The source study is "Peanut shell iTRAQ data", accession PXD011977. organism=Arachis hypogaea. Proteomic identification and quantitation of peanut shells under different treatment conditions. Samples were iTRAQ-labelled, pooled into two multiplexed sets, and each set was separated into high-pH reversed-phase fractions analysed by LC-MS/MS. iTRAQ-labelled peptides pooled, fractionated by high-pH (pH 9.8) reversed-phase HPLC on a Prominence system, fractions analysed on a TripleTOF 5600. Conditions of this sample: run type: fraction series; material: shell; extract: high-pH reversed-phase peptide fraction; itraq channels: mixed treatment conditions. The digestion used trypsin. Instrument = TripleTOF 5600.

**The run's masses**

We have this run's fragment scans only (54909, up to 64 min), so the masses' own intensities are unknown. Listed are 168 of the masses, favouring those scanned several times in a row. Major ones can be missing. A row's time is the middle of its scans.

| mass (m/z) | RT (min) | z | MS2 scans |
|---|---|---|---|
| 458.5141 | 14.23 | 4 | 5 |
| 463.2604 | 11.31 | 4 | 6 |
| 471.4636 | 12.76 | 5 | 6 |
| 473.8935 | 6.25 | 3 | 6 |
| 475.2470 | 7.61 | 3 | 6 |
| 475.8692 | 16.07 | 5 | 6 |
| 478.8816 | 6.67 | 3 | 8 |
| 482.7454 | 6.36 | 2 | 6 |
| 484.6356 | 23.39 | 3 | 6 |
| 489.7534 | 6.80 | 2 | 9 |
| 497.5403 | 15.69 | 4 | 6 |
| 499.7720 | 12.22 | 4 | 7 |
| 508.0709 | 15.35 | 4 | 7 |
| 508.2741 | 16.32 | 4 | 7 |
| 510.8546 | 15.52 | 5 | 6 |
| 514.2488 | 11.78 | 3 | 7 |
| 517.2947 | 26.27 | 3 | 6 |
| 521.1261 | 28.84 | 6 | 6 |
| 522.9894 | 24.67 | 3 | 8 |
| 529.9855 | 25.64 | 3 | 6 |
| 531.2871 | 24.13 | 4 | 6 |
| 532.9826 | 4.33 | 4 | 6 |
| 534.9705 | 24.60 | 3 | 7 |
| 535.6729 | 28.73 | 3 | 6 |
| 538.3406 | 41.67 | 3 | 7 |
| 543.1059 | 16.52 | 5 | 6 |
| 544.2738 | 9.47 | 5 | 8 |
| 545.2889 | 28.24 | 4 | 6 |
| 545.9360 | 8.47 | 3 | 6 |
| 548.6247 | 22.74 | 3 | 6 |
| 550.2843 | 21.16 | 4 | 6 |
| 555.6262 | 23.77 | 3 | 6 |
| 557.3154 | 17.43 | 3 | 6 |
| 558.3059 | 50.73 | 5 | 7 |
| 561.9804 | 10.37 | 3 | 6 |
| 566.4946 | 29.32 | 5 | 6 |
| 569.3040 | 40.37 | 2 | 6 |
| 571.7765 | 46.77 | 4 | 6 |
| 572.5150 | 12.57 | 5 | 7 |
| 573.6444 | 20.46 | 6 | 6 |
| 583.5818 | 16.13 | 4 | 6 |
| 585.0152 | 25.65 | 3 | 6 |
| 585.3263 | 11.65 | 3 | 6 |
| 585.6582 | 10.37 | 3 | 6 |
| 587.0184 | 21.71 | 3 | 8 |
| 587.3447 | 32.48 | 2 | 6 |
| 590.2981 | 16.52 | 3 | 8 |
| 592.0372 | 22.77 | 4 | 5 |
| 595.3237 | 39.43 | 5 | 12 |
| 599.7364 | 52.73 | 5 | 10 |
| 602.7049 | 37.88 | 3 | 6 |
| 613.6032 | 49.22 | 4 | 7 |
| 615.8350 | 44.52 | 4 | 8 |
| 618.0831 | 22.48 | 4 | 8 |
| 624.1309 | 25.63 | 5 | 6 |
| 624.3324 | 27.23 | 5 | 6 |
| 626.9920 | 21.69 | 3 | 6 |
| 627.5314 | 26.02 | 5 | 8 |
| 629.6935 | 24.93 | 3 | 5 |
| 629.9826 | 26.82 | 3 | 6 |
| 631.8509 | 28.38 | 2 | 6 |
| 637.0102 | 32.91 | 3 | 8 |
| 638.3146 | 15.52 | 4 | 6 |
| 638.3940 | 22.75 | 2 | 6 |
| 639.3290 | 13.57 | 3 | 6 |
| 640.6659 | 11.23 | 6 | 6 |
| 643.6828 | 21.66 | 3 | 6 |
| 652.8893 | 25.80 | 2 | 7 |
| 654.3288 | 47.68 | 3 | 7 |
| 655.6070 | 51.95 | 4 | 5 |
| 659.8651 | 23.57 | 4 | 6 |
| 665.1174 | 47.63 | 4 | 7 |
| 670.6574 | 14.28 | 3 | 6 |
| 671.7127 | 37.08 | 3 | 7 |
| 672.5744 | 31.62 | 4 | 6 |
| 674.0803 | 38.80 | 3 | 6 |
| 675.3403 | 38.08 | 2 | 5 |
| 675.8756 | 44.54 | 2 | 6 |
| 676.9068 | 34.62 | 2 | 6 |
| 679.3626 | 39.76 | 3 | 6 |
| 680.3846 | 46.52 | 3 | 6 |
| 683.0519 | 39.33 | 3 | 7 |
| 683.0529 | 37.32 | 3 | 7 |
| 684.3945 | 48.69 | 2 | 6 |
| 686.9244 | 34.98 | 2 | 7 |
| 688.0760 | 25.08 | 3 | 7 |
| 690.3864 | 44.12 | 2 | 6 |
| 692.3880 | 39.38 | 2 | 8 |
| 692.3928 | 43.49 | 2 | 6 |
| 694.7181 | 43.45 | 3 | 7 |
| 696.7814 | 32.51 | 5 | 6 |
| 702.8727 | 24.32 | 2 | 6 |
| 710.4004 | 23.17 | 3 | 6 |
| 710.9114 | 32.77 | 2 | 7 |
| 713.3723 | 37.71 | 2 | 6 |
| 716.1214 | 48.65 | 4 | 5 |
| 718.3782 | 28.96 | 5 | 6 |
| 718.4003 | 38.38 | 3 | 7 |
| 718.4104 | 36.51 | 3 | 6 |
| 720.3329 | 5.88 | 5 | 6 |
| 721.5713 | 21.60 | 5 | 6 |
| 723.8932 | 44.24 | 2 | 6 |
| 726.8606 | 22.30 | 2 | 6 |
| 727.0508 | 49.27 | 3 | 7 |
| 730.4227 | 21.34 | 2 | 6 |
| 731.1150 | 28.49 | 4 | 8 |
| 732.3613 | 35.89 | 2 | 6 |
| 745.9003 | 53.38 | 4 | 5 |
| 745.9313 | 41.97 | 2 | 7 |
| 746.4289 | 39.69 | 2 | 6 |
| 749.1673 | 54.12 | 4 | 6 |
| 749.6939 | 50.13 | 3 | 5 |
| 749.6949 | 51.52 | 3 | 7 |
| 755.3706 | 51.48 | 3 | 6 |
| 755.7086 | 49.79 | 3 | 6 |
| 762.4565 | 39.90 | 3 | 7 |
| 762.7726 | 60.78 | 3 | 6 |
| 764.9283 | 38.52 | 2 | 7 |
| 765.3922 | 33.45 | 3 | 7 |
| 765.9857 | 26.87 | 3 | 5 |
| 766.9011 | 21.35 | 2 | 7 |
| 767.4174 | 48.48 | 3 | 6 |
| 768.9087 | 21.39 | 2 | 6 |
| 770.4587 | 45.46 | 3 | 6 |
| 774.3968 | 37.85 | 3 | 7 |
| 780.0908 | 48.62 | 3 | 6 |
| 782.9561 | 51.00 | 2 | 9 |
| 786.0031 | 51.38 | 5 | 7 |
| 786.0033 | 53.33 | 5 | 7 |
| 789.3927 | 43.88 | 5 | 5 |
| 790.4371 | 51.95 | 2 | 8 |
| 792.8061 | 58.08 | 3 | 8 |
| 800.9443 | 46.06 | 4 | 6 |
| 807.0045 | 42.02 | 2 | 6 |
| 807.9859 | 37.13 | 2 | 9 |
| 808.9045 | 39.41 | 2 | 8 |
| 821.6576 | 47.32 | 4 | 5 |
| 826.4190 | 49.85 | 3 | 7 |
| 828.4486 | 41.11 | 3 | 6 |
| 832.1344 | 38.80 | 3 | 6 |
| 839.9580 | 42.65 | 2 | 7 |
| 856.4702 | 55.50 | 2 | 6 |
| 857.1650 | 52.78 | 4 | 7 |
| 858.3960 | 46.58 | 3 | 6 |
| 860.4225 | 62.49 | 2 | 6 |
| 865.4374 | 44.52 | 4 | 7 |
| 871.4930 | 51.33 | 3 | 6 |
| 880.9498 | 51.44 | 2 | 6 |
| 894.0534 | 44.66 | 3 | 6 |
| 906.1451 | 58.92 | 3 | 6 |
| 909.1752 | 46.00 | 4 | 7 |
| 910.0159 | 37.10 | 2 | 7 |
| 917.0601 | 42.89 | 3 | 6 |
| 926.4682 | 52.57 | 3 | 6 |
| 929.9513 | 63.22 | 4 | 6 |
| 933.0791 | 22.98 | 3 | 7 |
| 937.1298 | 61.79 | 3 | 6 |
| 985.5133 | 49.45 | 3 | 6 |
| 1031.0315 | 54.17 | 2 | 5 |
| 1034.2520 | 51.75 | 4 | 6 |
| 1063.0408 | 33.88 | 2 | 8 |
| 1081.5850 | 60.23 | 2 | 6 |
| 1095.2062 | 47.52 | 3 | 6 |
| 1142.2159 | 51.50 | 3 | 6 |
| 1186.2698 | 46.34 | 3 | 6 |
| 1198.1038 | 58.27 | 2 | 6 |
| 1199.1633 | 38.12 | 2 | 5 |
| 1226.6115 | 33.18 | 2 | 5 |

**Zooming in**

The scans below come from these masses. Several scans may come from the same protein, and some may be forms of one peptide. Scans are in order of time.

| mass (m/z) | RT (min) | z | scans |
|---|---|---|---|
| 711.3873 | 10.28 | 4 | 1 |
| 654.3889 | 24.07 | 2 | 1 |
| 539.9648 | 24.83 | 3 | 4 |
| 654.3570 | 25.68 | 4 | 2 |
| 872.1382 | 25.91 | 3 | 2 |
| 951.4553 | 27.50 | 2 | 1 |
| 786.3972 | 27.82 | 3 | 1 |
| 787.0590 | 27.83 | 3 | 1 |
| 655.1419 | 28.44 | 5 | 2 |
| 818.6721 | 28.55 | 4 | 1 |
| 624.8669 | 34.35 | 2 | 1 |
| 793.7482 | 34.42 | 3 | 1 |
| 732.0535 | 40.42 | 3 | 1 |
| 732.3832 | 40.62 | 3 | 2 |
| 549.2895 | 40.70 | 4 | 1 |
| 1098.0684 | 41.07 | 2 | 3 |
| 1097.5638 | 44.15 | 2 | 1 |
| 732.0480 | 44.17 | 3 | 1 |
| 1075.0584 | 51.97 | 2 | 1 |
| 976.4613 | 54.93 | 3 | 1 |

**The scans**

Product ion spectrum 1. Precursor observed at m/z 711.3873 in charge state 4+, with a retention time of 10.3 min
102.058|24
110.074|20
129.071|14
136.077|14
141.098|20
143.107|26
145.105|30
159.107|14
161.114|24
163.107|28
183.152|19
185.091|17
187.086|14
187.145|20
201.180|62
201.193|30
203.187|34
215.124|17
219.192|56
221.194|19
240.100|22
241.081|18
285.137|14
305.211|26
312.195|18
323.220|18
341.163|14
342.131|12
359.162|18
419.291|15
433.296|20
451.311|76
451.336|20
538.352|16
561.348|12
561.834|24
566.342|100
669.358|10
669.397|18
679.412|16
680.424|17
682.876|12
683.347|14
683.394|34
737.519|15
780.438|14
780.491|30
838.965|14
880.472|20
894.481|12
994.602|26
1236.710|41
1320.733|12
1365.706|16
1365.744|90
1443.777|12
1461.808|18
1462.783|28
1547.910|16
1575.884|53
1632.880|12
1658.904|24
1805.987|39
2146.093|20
Suggested sequence: (+304.21)-K(+304.21)QEQNEPLTEQETLDK(+304.21) 99%
Protein: Alpha-1,4 glucan phosphorylase (Ahy_A03g010843, A0A445DNP8)
Fragment assignments: whole tag = 305.21, b2++ = 433.30, y1+ = 451.31, b4++ = 561.83, y2+ = 566.34, y3+ = 679.41, b6++ = 683.39, b1+ = 737.52, y4+ = 780.49, b9++ = 838.97, b10-H2O++ = 894.48, b3+ = 994.60, b5+ = 1236.71, b6+ = 1365.74, b7+ = 1462.78, b8+ = 1575.88, b9-H2O+ = 1658.90, b10+ = 1805.99, b13-H2O+ = 2146.09

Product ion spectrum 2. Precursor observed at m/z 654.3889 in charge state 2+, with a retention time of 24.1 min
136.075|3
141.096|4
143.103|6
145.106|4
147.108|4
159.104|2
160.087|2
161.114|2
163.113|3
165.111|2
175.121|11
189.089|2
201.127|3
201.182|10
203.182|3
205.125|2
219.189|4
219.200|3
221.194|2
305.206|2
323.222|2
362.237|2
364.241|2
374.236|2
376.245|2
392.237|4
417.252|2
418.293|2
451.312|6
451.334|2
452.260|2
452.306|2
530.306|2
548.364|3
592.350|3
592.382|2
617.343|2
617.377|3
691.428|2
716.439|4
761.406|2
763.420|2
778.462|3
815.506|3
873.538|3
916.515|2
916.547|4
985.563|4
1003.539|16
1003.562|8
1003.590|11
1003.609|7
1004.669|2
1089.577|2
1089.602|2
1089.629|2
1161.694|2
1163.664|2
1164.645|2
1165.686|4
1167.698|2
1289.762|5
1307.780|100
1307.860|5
Suggested sequence: (+304.21)-STVVSLIER 90%
Protein: ABC transporter B family member (Ahy_A06g028624, A0A445CRE3)
Fragment assignments: y1+ = 175.12, b1+ = 392.24, y3+ = 417.25, b3+ = 592.35, b4+ = 691.43, y6+ = 716.44, b5+ = 778.46, y7+ = 815.51, b6-H2O+ = 873.54, y8+ = 916.55, p+ = 1307.78

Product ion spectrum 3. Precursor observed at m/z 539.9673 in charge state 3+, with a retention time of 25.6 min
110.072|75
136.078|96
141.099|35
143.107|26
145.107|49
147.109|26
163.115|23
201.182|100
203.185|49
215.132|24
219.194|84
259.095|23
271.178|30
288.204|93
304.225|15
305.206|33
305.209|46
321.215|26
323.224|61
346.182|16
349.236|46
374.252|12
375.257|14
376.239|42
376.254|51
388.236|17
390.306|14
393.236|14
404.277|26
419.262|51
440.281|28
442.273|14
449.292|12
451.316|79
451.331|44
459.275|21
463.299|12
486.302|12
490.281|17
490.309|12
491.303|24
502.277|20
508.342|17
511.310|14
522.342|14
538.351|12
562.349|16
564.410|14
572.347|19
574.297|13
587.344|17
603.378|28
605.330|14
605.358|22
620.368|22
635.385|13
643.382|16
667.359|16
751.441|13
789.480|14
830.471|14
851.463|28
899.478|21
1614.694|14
Suggested sequence: (+304.21)-ATQLAGEAIANVR 90%
Protein: ABC transporter B family member (Ahy_A06g028624, A0A445CRE3)
Fragment assignments: b1+ = 376.25, y3+ = 388.24, y4+ = 459.28, y5+ = 572.35, b3-H2O+ = 587.34, b3+ = 605.36, y6+ = 643.38, b5+ = 789.48

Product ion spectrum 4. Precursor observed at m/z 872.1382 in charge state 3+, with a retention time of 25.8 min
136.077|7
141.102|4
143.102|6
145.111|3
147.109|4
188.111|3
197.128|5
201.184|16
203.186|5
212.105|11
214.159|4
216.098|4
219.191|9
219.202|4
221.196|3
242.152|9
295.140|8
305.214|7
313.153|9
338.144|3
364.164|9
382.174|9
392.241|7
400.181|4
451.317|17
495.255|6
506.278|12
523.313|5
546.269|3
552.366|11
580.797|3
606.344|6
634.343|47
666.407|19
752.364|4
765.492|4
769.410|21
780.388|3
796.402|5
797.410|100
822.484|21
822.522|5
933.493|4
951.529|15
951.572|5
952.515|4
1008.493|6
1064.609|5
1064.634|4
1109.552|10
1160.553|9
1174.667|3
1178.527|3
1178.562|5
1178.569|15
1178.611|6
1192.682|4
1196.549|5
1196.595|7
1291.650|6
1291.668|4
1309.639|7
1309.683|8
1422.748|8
Suggested sequence: (+304.21)-SNQYPNTSLIQIEGVNTK(+304.21) 99%
Protein: 60S ribosomal protein (Ahy_B07g087851, A0A444YD31)
Fragment assignments: imm. Y = 136.08, internal PN = 212.11, internal NT = 216.10, whole tag = 305.21, b1+ = 392.24, internal PNTS = 400.18, y1+ = 451.32, b2+ = 506.28, y2+ = 552.37, a3+ = 606.34, b3+ = 634.34, y3+ = 666.41, y4+ = 765.49, a4+ = 769.41, b4-NH3+ = 780.39, b4+ = 797.41, y5+ = 822.48, y6+ = 951.53, b6+ = 1008.49, y7+ = 1064.63, b7+ = 1109.55, y8-H2O+ = 1174.67, b8-H2O+ = 1178.57, y8+ = 1192.68, b8+ = 1196.60, b9-H2O+ = 1291.65, b9+ = 1309.68, b10+ = 1422.75

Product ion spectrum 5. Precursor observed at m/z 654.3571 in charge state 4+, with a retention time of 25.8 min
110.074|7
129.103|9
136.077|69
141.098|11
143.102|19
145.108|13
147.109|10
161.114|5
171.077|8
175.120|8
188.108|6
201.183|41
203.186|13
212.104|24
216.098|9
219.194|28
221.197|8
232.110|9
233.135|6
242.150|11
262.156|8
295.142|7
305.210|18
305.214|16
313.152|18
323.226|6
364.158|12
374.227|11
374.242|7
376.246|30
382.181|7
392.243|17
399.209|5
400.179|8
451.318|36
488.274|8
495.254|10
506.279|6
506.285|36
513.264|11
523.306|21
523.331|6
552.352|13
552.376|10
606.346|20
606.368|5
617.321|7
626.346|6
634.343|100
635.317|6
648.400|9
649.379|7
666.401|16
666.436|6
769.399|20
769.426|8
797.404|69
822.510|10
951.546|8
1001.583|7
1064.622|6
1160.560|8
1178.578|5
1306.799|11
The same neutral mass as scan 4, in a different charge state and at about the same time. The peaks in common include that scan's b1+, b2+, b3+, b4+, y1+, y3+, y6+ and y7+.
Suggested sequence: (+304.21)-SNQYPNTSLIQIEGVNTK(+304.21) 99%
Protein: 60S ribosomal protein (Ahy_B07g087851, A0A444YD31)
Fragment assignments: imm. Y = 136.08, internal PN = 212.10, internal NT = 216.10, internal IQ = 242.15, whole tag = 305.21, internal PNT = 313.15, y4-H2O++ = 374.24, b1+ = 392.24, internal PNTS = 400.18, y1+ = 451.32, b2-H2O+ = 488.27, b2+ = 506.29, internal PNTSL = 513.26, a3+ = 606.35, b3-NH3+ = 617.32, internal PNTSLI = 626.35, b3+ = 634.34, y3-H2O+ = 648.40, y3-NH3+ = 649.38, y3+ = 666.40, b4+ = 797.40, y5+ = 822.51, y6+ = 951.55, y7+ = 1064.62, b8-H2O+ = 1178.58

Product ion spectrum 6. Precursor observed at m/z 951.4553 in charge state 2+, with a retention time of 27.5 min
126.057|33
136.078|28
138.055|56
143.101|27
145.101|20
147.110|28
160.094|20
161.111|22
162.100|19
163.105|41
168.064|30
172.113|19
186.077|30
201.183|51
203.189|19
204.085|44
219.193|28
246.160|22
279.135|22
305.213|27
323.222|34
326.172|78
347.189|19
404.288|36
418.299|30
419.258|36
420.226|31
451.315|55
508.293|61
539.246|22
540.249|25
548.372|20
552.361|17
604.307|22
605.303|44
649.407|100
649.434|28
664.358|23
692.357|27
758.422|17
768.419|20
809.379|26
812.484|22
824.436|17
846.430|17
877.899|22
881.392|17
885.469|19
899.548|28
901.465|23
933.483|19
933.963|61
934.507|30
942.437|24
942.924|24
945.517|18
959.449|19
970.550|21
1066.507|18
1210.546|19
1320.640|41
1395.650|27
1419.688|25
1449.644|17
Suggested sequence: (+304.21)-NSWGASWGEDGYIR 90%
Protein: Cysteine proteinase (Ahy_A06g030910, A0A445CXS3)
Fragment assignments: imm. Y = 136.08, whole tag = 305.21, b1+ = 419.26, y4+ = 508.29, y5-H2O+ = 605.30, b3+ = 692.36, y7+ = 809.38, p-H2O++ = 942.44, y11+ = 1210.55

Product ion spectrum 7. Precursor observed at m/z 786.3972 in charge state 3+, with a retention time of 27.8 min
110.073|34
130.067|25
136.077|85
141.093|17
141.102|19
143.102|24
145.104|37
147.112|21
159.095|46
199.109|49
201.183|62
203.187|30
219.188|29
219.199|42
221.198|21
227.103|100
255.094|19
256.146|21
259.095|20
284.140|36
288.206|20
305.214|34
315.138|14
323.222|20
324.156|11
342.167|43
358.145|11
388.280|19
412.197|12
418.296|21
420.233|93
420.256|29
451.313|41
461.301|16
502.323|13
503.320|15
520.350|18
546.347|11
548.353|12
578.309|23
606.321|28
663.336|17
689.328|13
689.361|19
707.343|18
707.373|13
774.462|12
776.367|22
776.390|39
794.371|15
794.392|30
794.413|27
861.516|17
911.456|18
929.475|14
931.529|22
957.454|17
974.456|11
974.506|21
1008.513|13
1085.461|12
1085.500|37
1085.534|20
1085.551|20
Suggested sequence: (+304.21)-DWTSYQPWQSK(+304.21)PEP 99%
Protein: NADH dehydrogenase [ubiquinone] 1 alpha subcomplex subunit 12 (Ahy_A05g024848, A0A445D6V8)
Fragment assignments: imm. Y = 136.08, imm. W = 159.10, y2-H2O+ = 227.10, y3-H2O+ = 324.16, y3+ = 342.17, internal QPW = 412.20, b1+ = 420.23, b2+ = 606.32, b3-H2O+ = 689.36, b3+ = 707.37, y4+ = 774.46, b4-H2O+ = 776.39, b4+ = 794.39, internal PWQSK(+304.21) = 931.53, b5+ = 957.45, b11++ = 1008.51, b6+ = 1085.53

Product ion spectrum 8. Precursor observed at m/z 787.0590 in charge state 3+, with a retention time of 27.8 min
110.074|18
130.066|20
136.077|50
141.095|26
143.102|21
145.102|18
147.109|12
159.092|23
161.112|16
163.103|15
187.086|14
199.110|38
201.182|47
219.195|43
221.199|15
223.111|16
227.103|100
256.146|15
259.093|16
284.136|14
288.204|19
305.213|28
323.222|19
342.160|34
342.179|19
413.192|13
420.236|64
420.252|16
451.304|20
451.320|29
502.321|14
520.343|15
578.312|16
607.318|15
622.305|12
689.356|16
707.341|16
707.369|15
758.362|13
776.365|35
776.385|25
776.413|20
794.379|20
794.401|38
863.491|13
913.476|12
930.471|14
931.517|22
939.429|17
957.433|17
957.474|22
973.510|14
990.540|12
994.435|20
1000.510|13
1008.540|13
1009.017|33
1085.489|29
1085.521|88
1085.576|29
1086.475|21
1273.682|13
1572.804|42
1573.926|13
Suggested sequence: (+304.21)-DWTSYQPWQ(+0.98)SK(+304.21)PEP selected as M+1 60%
Protein: NADH dehydrogenase [ubiquinone] 1 alpha subcomplex subunit 12 (Ahy_A05g024848, A0A445D6V8), if the peptide is right
Fragment assignments: imm. Y = 136.08, imm. W = 159.09, y2-H2O+ = 227.10, whole tag = 305.21, y3+ = 342.16, b1+ = 420.24, b3-H2O+ = 689.36, b3+ = 707.37, b4-H2O+ = 776.39, b4+ = 794.40, b5+ = 957.47, y6-NH3+ = 973.51, y6+ = 990.54, b11-NH3++ = 1000.51, b11++ = 1009.02, b6+ = 1085.52, y8+ = 1273.68

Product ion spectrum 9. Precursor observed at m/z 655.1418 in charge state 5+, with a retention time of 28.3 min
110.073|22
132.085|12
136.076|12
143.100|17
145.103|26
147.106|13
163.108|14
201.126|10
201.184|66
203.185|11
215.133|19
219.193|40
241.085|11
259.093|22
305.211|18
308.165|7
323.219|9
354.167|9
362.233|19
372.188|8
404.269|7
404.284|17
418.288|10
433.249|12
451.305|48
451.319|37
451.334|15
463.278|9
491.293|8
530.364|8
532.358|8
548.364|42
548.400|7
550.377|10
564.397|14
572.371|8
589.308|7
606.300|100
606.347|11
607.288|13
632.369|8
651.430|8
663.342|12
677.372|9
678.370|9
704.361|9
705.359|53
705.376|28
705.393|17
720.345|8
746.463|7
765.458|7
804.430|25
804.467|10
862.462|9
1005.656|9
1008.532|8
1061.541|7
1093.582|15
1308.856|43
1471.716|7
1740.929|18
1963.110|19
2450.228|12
Suggested sequence: (+304.21)-GEDVVQEIEEVDTDEHYK(+304.21)PK(+304.21) 90%
Protein: PPIase cyclophilin-type domain-containing protein (Ahy_B09g098852, A0A444XSF3)
Fragment assignments: imm. H = 110.07, imm. Y = 136.08, whole tag = 305.21, b1+ = 362.23, y1+ = 451.32, a2+ = 463.28, y2+ = 548.36, y4++ = 572.37, b3+ = 606.30, a4+ = 677.37, b4+ = 705.38, b5+ = 804.43, y8-H2O++ = 804.47, y9-NH3++ = 862.46, b7+ = 1061.54, y9+ = 1740.93, y15-H2O+ = 2450.23

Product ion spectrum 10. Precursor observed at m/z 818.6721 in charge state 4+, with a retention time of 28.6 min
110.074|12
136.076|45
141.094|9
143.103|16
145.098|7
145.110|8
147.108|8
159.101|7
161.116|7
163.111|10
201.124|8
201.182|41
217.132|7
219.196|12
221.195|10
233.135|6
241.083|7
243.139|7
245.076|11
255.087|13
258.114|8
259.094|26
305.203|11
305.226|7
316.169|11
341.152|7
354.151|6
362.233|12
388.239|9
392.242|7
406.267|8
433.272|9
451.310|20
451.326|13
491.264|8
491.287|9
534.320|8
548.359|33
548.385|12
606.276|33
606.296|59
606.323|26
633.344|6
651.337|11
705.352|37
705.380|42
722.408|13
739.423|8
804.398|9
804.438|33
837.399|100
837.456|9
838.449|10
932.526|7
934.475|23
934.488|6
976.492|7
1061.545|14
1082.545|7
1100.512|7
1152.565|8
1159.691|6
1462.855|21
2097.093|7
The same neutral mass as scan 9, at another charge and at about the same time. Shared peaks include that scan's b1+, b3+, b4+, b5+, b7+ and y1+.
Suggested sequence: (+304.21)-GEDVVQEIEEVDTDEHYK(+304.21)PK(+304.21) 90%
Protein: PPIase cyclophilin-type domain-containing protein (Ahy_B09g098852, A0A444XSF3)
Fragment assignments: imm. H = 110.07, imm. Y = 136.08, b1+ = 362.23, y1+ = 451.31, b3+ = 606.30, b4+ = 705.38, b5+ = 804.44, b7+ = 1061.55

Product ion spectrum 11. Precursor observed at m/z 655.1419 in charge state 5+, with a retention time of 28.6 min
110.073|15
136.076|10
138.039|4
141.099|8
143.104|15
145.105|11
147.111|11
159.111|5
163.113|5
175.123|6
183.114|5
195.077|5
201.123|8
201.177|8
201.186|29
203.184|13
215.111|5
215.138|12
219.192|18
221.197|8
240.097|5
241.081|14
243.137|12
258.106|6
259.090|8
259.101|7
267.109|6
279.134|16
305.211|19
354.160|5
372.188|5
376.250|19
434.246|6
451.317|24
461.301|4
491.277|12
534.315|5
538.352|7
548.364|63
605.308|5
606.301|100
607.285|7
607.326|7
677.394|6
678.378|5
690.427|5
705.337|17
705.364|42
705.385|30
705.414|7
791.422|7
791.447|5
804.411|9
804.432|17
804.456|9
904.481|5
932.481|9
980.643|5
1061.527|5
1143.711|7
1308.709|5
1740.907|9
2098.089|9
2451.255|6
The same precursor as scan 9 and at about the same time. The peaks in common include that scan's b3+, b4+, b5+, b7+, y1+, y2+ and y9+.
Suggested sequence: (+304.21)-GEDVVQEIEEVDTDEHYK(+304.21)PK(+304.21) 99%
Protein: PPIase cyclophilin-type domain-containing protein (Ahy_B09g098852, A0A444XSF3)
Fragment assignments: imm. H = 110.07, imm. Y = 136.08, internal QE-H2O = 240.10, internal EE-H2O = 241.08, internal QE = 258.11, internal EE = 259.09, whole tag = 305.21, y1+ = 451.32, b2+ = 491.28, y2+ = 548.36, b3+ = 606.30, b4+ = 705.36, y6++ = 705.41, b5+ = 804.43, y8-H2O++ = 804.46, b6+ = 932.48, y3+ = 980.64, b7+ = 1061.53, y4+ = 1143.71, y9+ = 1740.91, y12+ = 2098.09, y15-NH3+ = 2451.26

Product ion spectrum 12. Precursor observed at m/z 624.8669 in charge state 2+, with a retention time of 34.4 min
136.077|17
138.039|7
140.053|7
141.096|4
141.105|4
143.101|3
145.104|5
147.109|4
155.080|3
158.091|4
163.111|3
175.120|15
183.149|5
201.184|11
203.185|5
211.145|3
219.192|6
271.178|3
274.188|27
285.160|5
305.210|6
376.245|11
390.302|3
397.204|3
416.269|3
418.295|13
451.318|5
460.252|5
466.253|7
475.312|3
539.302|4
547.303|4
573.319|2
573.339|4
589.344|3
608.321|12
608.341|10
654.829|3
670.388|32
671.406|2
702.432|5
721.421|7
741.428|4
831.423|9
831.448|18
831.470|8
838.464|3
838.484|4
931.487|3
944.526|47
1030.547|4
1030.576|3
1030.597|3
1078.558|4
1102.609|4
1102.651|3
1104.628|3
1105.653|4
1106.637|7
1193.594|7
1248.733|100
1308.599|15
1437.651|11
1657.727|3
Suggested sequence: (+304.21)-LGNLMAGLR 99%
Protein: Cyclic phosphodiesterase (Ahy_B03g061660, A0A444ZRF3)
Fragment assignments: y1-NH3+ = 158.09, y1+ = 175.12, y2-NH3+ = 271.18, whole tag = 305.21, a1+ = 390.30, y4+ = 416.27, b1+ = 418.30, b2+ = 475.31, y5+ = 547.30, b4+ = 702.43, y8+ = 831.45, b7-NH3+ = 944.53, p+ = 1248.73

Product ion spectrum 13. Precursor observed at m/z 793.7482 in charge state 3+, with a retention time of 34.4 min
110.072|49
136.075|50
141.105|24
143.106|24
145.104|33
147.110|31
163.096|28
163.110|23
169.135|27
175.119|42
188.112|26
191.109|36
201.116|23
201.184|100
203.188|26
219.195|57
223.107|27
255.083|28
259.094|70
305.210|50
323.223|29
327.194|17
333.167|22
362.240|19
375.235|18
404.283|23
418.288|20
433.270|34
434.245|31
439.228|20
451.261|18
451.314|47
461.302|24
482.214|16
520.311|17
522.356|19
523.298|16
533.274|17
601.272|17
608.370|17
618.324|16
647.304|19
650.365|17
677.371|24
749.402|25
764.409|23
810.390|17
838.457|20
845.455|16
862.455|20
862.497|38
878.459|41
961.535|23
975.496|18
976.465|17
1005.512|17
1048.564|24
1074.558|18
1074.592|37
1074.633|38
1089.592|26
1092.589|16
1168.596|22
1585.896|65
Suggested sequence: (+304.21)-QQMGLVSQEPVLFNESIR 80%
Fragment assignments: y1+ = 175.12, whole tag = 305.21, y3+ = 375.24, b1+ = 433.27, y5+ = 618.32, b4+ = 749.40, b5-NH3+ = 845.46, y7+ = 878.46, b6+ = 961.54, b7+ = 1048.56, y9+ = 1074.59

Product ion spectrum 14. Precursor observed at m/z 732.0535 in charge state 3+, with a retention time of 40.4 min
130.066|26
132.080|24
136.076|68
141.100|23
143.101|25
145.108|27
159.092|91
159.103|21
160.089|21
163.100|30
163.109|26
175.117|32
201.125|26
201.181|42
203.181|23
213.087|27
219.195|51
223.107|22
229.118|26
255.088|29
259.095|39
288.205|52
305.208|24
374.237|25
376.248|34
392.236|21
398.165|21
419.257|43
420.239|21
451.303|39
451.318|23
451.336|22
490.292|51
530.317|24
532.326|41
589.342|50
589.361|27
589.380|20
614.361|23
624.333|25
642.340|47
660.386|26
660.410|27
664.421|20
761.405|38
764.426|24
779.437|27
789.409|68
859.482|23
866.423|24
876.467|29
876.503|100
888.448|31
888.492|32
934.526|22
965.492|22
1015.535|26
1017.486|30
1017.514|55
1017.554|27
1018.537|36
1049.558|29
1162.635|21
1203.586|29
Suggested sequence: (+304.21)-ANVLDESLNGLSFQINR 90%
Protein: Cyclic phosphodiesterase (Ahy_B03g061660, A0A444ZRF3)
Fragment assignments: y1+ = 175.12, b1+ = 376.25, b2+ = 490.29, b3+ = 589.36, y7-H2O+ = 859.48, y8+ = 934.53, b7-H2O+ = 1015.54

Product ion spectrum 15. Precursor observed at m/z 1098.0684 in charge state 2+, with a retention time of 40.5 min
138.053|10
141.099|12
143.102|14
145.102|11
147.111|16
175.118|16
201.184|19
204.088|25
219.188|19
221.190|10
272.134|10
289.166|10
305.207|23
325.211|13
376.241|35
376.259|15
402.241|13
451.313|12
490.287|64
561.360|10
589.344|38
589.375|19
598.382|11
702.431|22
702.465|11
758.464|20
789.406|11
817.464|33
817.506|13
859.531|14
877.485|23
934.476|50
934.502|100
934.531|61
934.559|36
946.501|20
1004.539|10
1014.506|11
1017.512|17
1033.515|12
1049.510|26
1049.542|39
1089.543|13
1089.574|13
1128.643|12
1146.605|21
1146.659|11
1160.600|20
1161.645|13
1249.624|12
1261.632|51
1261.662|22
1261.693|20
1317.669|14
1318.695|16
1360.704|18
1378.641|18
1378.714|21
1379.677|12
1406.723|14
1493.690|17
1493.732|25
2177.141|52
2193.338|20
Suggested sequence: (+304.21)-ANVLDESLN(+0.98)GLSFQINR 99%
Protein: Cyclic phosphodiesterase (Ahy_B03g061660, A0A444ZRF3)
Fragment assignments: y1+ = 175.12, y2-NH3+ = 272.13, y2+ = 289.17, y3+ = 402.24, b2+ = 490.29, a3+ = 561.36, b4+ = 702.43, b5+ = 817.46, y7+ = 877.49, y8+ = 934.50, b6+ = 946.50, y9+ = 1049.54, p-NH3++ = 1089.57, b9+ = 1261.66, b10+ = 1318.70, y12-H2O+ = 1360.70, y12+ = 1378.71, y13+ = 1493.73

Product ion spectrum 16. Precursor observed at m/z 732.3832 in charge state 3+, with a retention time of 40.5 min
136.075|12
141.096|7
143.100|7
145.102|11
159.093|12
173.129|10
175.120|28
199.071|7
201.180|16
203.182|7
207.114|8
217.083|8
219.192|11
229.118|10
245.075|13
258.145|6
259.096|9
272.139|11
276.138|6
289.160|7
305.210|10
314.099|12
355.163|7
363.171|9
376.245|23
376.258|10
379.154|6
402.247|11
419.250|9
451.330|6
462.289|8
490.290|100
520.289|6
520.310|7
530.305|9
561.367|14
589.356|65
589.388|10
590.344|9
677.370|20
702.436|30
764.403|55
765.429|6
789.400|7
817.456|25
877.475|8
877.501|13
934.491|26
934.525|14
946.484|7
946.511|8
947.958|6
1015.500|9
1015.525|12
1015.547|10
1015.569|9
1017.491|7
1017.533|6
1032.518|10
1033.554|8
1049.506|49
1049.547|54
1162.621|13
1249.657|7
The same neutral mass as scan 15, in a different charge state and at about the same time. Recurring here: that scan's b4+, b5+, b6+, y1+, y2+, y3+, y7+ and y9+.
Suggested sequence: (+304.21)-ANVLDESLN(+0.98)GLSFQINR 99%
Protein: Cyclic phosphodiesterase (Ahy_B03g061660, A0A444ZRF3)
Fragment assignments: y1+ = 175.12, internal ES-H2O = 199.07, internal ES = 217.08, internal LD = 229.12, internal DE = 245.08, internal GLS = 258.15, y2-NH3+ = 272.14, y2+ = 289.16, whole tag = 305.21, b1+ = 376.25, y3+ = 402.25, a2+ = 462.29, b2+ = 490.29, y4+ = 530.31, a3+ = 561.37, b3+ = 589.36, y5+ = 677.37, b4+ = 702.44, y6+ = 764.40, b5+ = 817.46, y7+ = 877.50, y8+ = 934.53, b6+ = 946.51, b7-H2O+ = 1015.55, y9-NH3+ = 1032.52, b7+ = 1033.55, y9+ = 1049.55, y10+ = 1162.62, y11+ = 1249.66

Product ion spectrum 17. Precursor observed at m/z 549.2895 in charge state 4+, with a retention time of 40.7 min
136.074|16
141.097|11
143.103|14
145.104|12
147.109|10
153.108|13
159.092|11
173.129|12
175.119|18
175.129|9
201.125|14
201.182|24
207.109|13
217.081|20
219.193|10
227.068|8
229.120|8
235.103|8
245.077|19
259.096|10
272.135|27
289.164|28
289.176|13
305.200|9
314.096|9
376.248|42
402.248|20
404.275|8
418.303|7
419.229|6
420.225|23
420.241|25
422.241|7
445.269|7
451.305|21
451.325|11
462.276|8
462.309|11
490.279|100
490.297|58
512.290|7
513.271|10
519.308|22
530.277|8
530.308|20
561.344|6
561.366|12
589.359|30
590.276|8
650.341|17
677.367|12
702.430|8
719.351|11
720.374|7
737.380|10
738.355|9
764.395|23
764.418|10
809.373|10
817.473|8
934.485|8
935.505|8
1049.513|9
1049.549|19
The same neutral mass as scan 14, in a different charge state and at about the same time. The peaks in common include scan 14's b1+, b2+, b3+ and y1+.
Suggested sequence: (+304.21)-ANVLDESLNGLSFQINR 99%
Protein: Cyclic phosphodiesterase (Ahy_B03g061660, A0A444ZRF3)
Fragment assignments: y1+ = 175.12, y2-NH3+ = 272.14, y2+ = 289.16, b1+ = 376.25, y3+ = 402.25, b2+ = 490.30, y4-NH3+ = 513.27, y4+ = 530.31, a3+ = 561.37, b3+ = 589.36, y5+ = 677.37, y13-NH3++ = 738.36, y6+ = 764.40, b5+ = 817.47

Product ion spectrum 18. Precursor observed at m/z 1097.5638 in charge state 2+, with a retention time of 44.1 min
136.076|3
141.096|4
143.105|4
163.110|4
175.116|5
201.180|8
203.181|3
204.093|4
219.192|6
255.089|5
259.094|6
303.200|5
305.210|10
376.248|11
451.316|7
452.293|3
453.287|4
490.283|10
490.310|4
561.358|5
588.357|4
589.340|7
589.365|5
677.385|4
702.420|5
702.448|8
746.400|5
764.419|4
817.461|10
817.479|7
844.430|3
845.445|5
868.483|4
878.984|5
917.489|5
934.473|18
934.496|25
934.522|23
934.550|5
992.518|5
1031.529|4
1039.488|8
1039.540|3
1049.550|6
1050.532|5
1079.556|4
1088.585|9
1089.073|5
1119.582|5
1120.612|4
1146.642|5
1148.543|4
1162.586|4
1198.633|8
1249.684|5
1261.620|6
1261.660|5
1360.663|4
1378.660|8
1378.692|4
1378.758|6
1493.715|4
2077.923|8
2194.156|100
The same neutral mass as scan 17, in a different charge state, but 3 min later. The peaks in common include that scan's b1+, b3+, b5+ and y1+.
Suggested sequence: (+304.21)-ANVLDESLNGLSFQINR 90%
Protein: Cyclic phosphodiesterase (Ahy_B03g061660, A0A444ZRF3)
Fragment assignments: y1+ = 175.12, b1+ = 376.25, b2+ = 490.28, a3+ = 561.36, b3+ = 589.37, y5+ = 677.39, b4+ = 702.45, y6-H2O+ = 746.40, y6+ = 764.42, b5+ = 817.48, y15-NH3++ = 844.43, y8-NH3+ = 917.49, y8+ = 934.52, y9-NH3+ = 1031.53, p-H2O++ = 1088.59, p-NH3++ = 1089.07, b8+ = 1146.64, y12-NH3+ = 1360.66

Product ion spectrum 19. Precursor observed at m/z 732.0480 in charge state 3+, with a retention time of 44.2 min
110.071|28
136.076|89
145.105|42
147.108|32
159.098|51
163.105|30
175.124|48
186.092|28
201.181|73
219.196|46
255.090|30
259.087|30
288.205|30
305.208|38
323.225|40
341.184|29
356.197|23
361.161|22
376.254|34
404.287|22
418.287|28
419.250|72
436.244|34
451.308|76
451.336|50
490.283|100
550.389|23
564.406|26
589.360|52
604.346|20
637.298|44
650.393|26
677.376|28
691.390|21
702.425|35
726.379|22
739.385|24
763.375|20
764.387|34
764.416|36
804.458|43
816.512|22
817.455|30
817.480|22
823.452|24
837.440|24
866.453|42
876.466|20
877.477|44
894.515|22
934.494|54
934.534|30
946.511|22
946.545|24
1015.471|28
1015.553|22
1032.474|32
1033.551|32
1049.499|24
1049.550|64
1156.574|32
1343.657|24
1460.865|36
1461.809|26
The same neutral mass as scan 17, at another charge, but 3 min later. The peaks in common include scan 17's b1+, b3+, b5+ and y5+.
Suggested sequence: (+304.21)-ANVLDESLNGLSFQINR 90%
Protein: Cyclic phosphodiesterase (Ahy_B03g061660, A0A444ZRF3)
Fragment assignments: b1+ = 376.25, b2+ = 490.28, b3+ = 589.36, y5+ = 677.38, p-NH3+++ = 726.38, y6+ = 764.42, b5+ = 817.48, y7+ = 877.48, y8+ = 934.49, b6+ = 946.51, b7-H2O+ = 1015.55, b7+ = 1033.55

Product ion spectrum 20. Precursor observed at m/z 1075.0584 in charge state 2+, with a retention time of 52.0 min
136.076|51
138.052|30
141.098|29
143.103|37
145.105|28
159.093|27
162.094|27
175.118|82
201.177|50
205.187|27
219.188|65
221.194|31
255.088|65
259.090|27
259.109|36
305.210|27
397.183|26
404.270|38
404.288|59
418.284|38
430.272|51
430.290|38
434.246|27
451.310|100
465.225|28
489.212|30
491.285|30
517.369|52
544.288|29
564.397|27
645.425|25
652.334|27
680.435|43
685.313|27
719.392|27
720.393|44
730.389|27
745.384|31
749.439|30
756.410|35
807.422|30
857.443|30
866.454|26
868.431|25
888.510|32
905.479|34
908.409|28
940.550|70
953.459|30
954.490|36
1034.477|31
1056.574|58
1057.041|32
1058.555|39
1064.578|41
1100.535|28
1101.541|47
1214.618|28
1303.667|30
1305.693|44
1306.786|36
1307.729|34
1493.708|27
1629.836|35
Suggested sequence: (+304.21)-WLN(+0.98)GEEFIVSSMK(+304.21) 55% or (+304.21)-VLNSESIGNRFRHC(+57.02)R 5%
Protein: glucuronokinase (Ahy_B01g051371, A0A445ALJ5), if the peptide is right
Fragment assignments (best match): whole tag = 305.21, y1+ = 451.31, b1+ = 491.29, b3+ = 719.39, y4+ = 756.41

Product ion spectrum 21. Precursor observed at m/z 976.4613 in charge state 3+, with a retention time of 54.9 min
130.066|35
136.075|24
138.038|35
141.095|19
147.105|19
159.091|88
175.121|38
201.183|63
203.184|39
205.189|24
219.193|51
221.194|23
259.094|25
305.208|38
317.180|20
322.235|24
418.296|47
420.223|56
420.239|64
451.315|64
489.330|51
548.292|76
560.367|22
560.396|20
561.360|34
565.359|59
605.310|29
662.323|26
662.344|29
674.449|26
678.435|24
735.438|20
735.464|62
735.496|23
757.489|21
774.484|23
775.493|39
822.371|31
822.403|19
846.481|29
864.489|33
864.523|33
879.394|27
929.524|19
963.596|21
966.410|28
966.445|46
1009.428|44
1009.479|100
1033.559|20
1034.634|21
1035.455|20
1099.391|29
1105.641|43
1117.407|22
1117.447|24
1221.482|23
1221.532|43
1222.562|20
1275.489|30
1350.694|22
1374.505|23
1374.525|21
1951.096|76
Suggested sequence: (+304.21)-DQGGC(+57.02)GSC(+47.98)WAFSTIAAVEGINK(+304.21) 90%
Protein: Cysteine proteinase (Ahy_A06g030910, A0A445CXS3)
Fragment assignments: imm. W = 159.09, b1+ = 420.24, y1+ = 451.32, b2+ = 548.29, y2+ = 565.36, b3+ = 605.31, b4+ = 662.34, y3+ = 678.44, y4+ = 735.46, b5+ = 822.37, y5+ = 864.52, b6+ = 879.39, y6+ = 963.60, b7+ = 966.41, y7+ = 1034.63, b8-H2O+ = 1099.39, y8+ = 1105.64, b8+ = 1117.41, b10+ = 1374.53

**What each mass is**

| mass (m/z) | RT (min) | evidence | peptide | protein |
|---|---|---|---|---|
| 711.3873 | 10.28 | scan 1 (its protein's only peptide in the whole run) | (+304.21)-K(+304.21)QEQNEPLTEQETLDK(+304.21) | Alpha-1,4 glucan phosphorylase (A0A445DNP8) (rests on one peptide) |
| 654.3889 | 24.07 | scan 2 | (+304.21)-STVVSLIER | ABC transporter B family member (A0A445CRE3) |
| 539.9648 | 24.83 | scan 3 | (+304.21)-ATQLAGEAIANVR | ABC transporter B family member (A0A445CRE3) |
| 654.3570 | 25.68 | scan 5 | (+304.21)-SNQYPNTSLIQIEGVNTK(+304.21) | 60S ribosomal protein (A0A444YD31) |
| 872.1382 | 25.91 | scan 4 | (+304.21)-SNQYPNTSLIQIEGVNTK(+304.21) | 60S ribosomal protein (A0A444YD31) |
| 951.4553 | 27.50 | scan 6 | (+304.21)-NSWGASWGEDGYIR | Cysteine proteinase (A0A445CXS3) |
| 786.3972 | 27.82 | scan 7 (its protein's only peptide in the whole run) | (+304.21)-DWTSYQPWQSK(+304.21)PEP | NADH dehydrogenase [ubiquinone] 1 alpha subcomplex subunit 12 (A0A445D6V8) (rests on one peptide) |
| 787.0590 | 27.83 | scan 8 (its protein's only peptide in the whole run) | (+304.21)-DWTSYQPWQ(+0.98)SK(+304.21)PEP selected as M+1 (uncertain) | NADH dehydrogenase [ubiquinone] 1 alpha subcomplex subunit 12 (A0A445D6V8), if the peptide is right (rests on one peptide) |
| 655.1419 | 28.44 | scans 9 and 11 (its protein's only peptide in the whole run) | (+304.21)-GEDVVQEIEEVDTDEHYK(+304.21)PK(+304.21) | PPIase cyclophilin-type domain-containing protein (A0A444XSF3) (rests on one peptide) |
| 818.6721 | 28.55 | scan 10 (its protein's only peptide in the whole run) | (+304.21)-GEDVVQEIEEVDTDEHYK(+304.21)PK(+304.21) | PPIase cyclophilin-type domain-containing protein (A0A444XSF3) (rests on one peptide) |
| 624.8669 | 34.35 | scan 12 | (+304.21)-LGNLMAGLR | Cyclic phosphodiesterase (A0A444ZRF3) |
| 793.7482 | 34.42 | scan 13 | (+304.21)-QQMGLVSQEPVLFNESIR (uncertain) | - |
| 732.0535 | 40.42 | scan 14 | (+304.21)-ANVLDESLNGLSFQINR | Cyclic phosphodiesterase (A0A444ZRF3) |
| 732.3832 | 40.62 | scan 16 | (+304.21)-ANVLDESLN(+0.98)GLSFQINR | Cyclic phosphodiesterase (A0A444ZRF3) |
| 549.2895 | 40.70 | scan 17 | (+304.21)-ANVLDESLNGLSFQINR | Cyclic phosphodiesterase (A0A444ZRF3) |
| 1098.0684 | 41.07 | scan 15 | (+304.21)-ANVLDESLN(+0.98)GLSFQINR | Cyclic phosphodiesterase (A0A444ZRF3) |
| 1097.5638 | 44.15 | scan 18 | (+304.21)-ANVLDESLNGLSFQINR | Cyclic phosphodiesterase (A0A444ZRF3) |
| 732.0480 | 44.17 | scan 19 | (+304.21)-ANVLDESLNGLSFQINR | Cyclic phosphodiesterase (A0A444ZRF3) |
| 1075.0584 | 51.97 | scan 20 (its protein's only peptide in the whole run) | (+304.21)-WLN(+0.98)GEEFIVSSMK(+304.21) (uncertain) | glucuronokinase (A0A445ALJ5), if the peptide is right (rests on one peptide) |
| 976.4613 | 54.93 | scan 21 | (+304.21)-DQGGC(+57.02)GSC(+47.98)WAFSTIAAVEGINK(+304.21) | Cysteine proteinase (A0A445CXS3) |

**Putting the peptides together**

- Scans 2 and 3: 2 peptides of ABC transporter B family member (Ahy_A06g028624, A0A445CRE3). These scans cover residues 477-485 and 947-959 of its 1356 residues.
- Scans 6 and 21: 2 peptides of Cysteine proteinase (Ahy_A06g030910, A0A445CXS3). These scans cover residues 156-177 and 319-332 of its 465 residues.
- Scans 12, 14, 15, 16, 17, 18 and 19: 2 peptides of Cyclic phosphodiesterase (Ahy_B03g061660, A0A444ZRF3). These scans cover residues 21-29 and 137-153 of its 180 residues.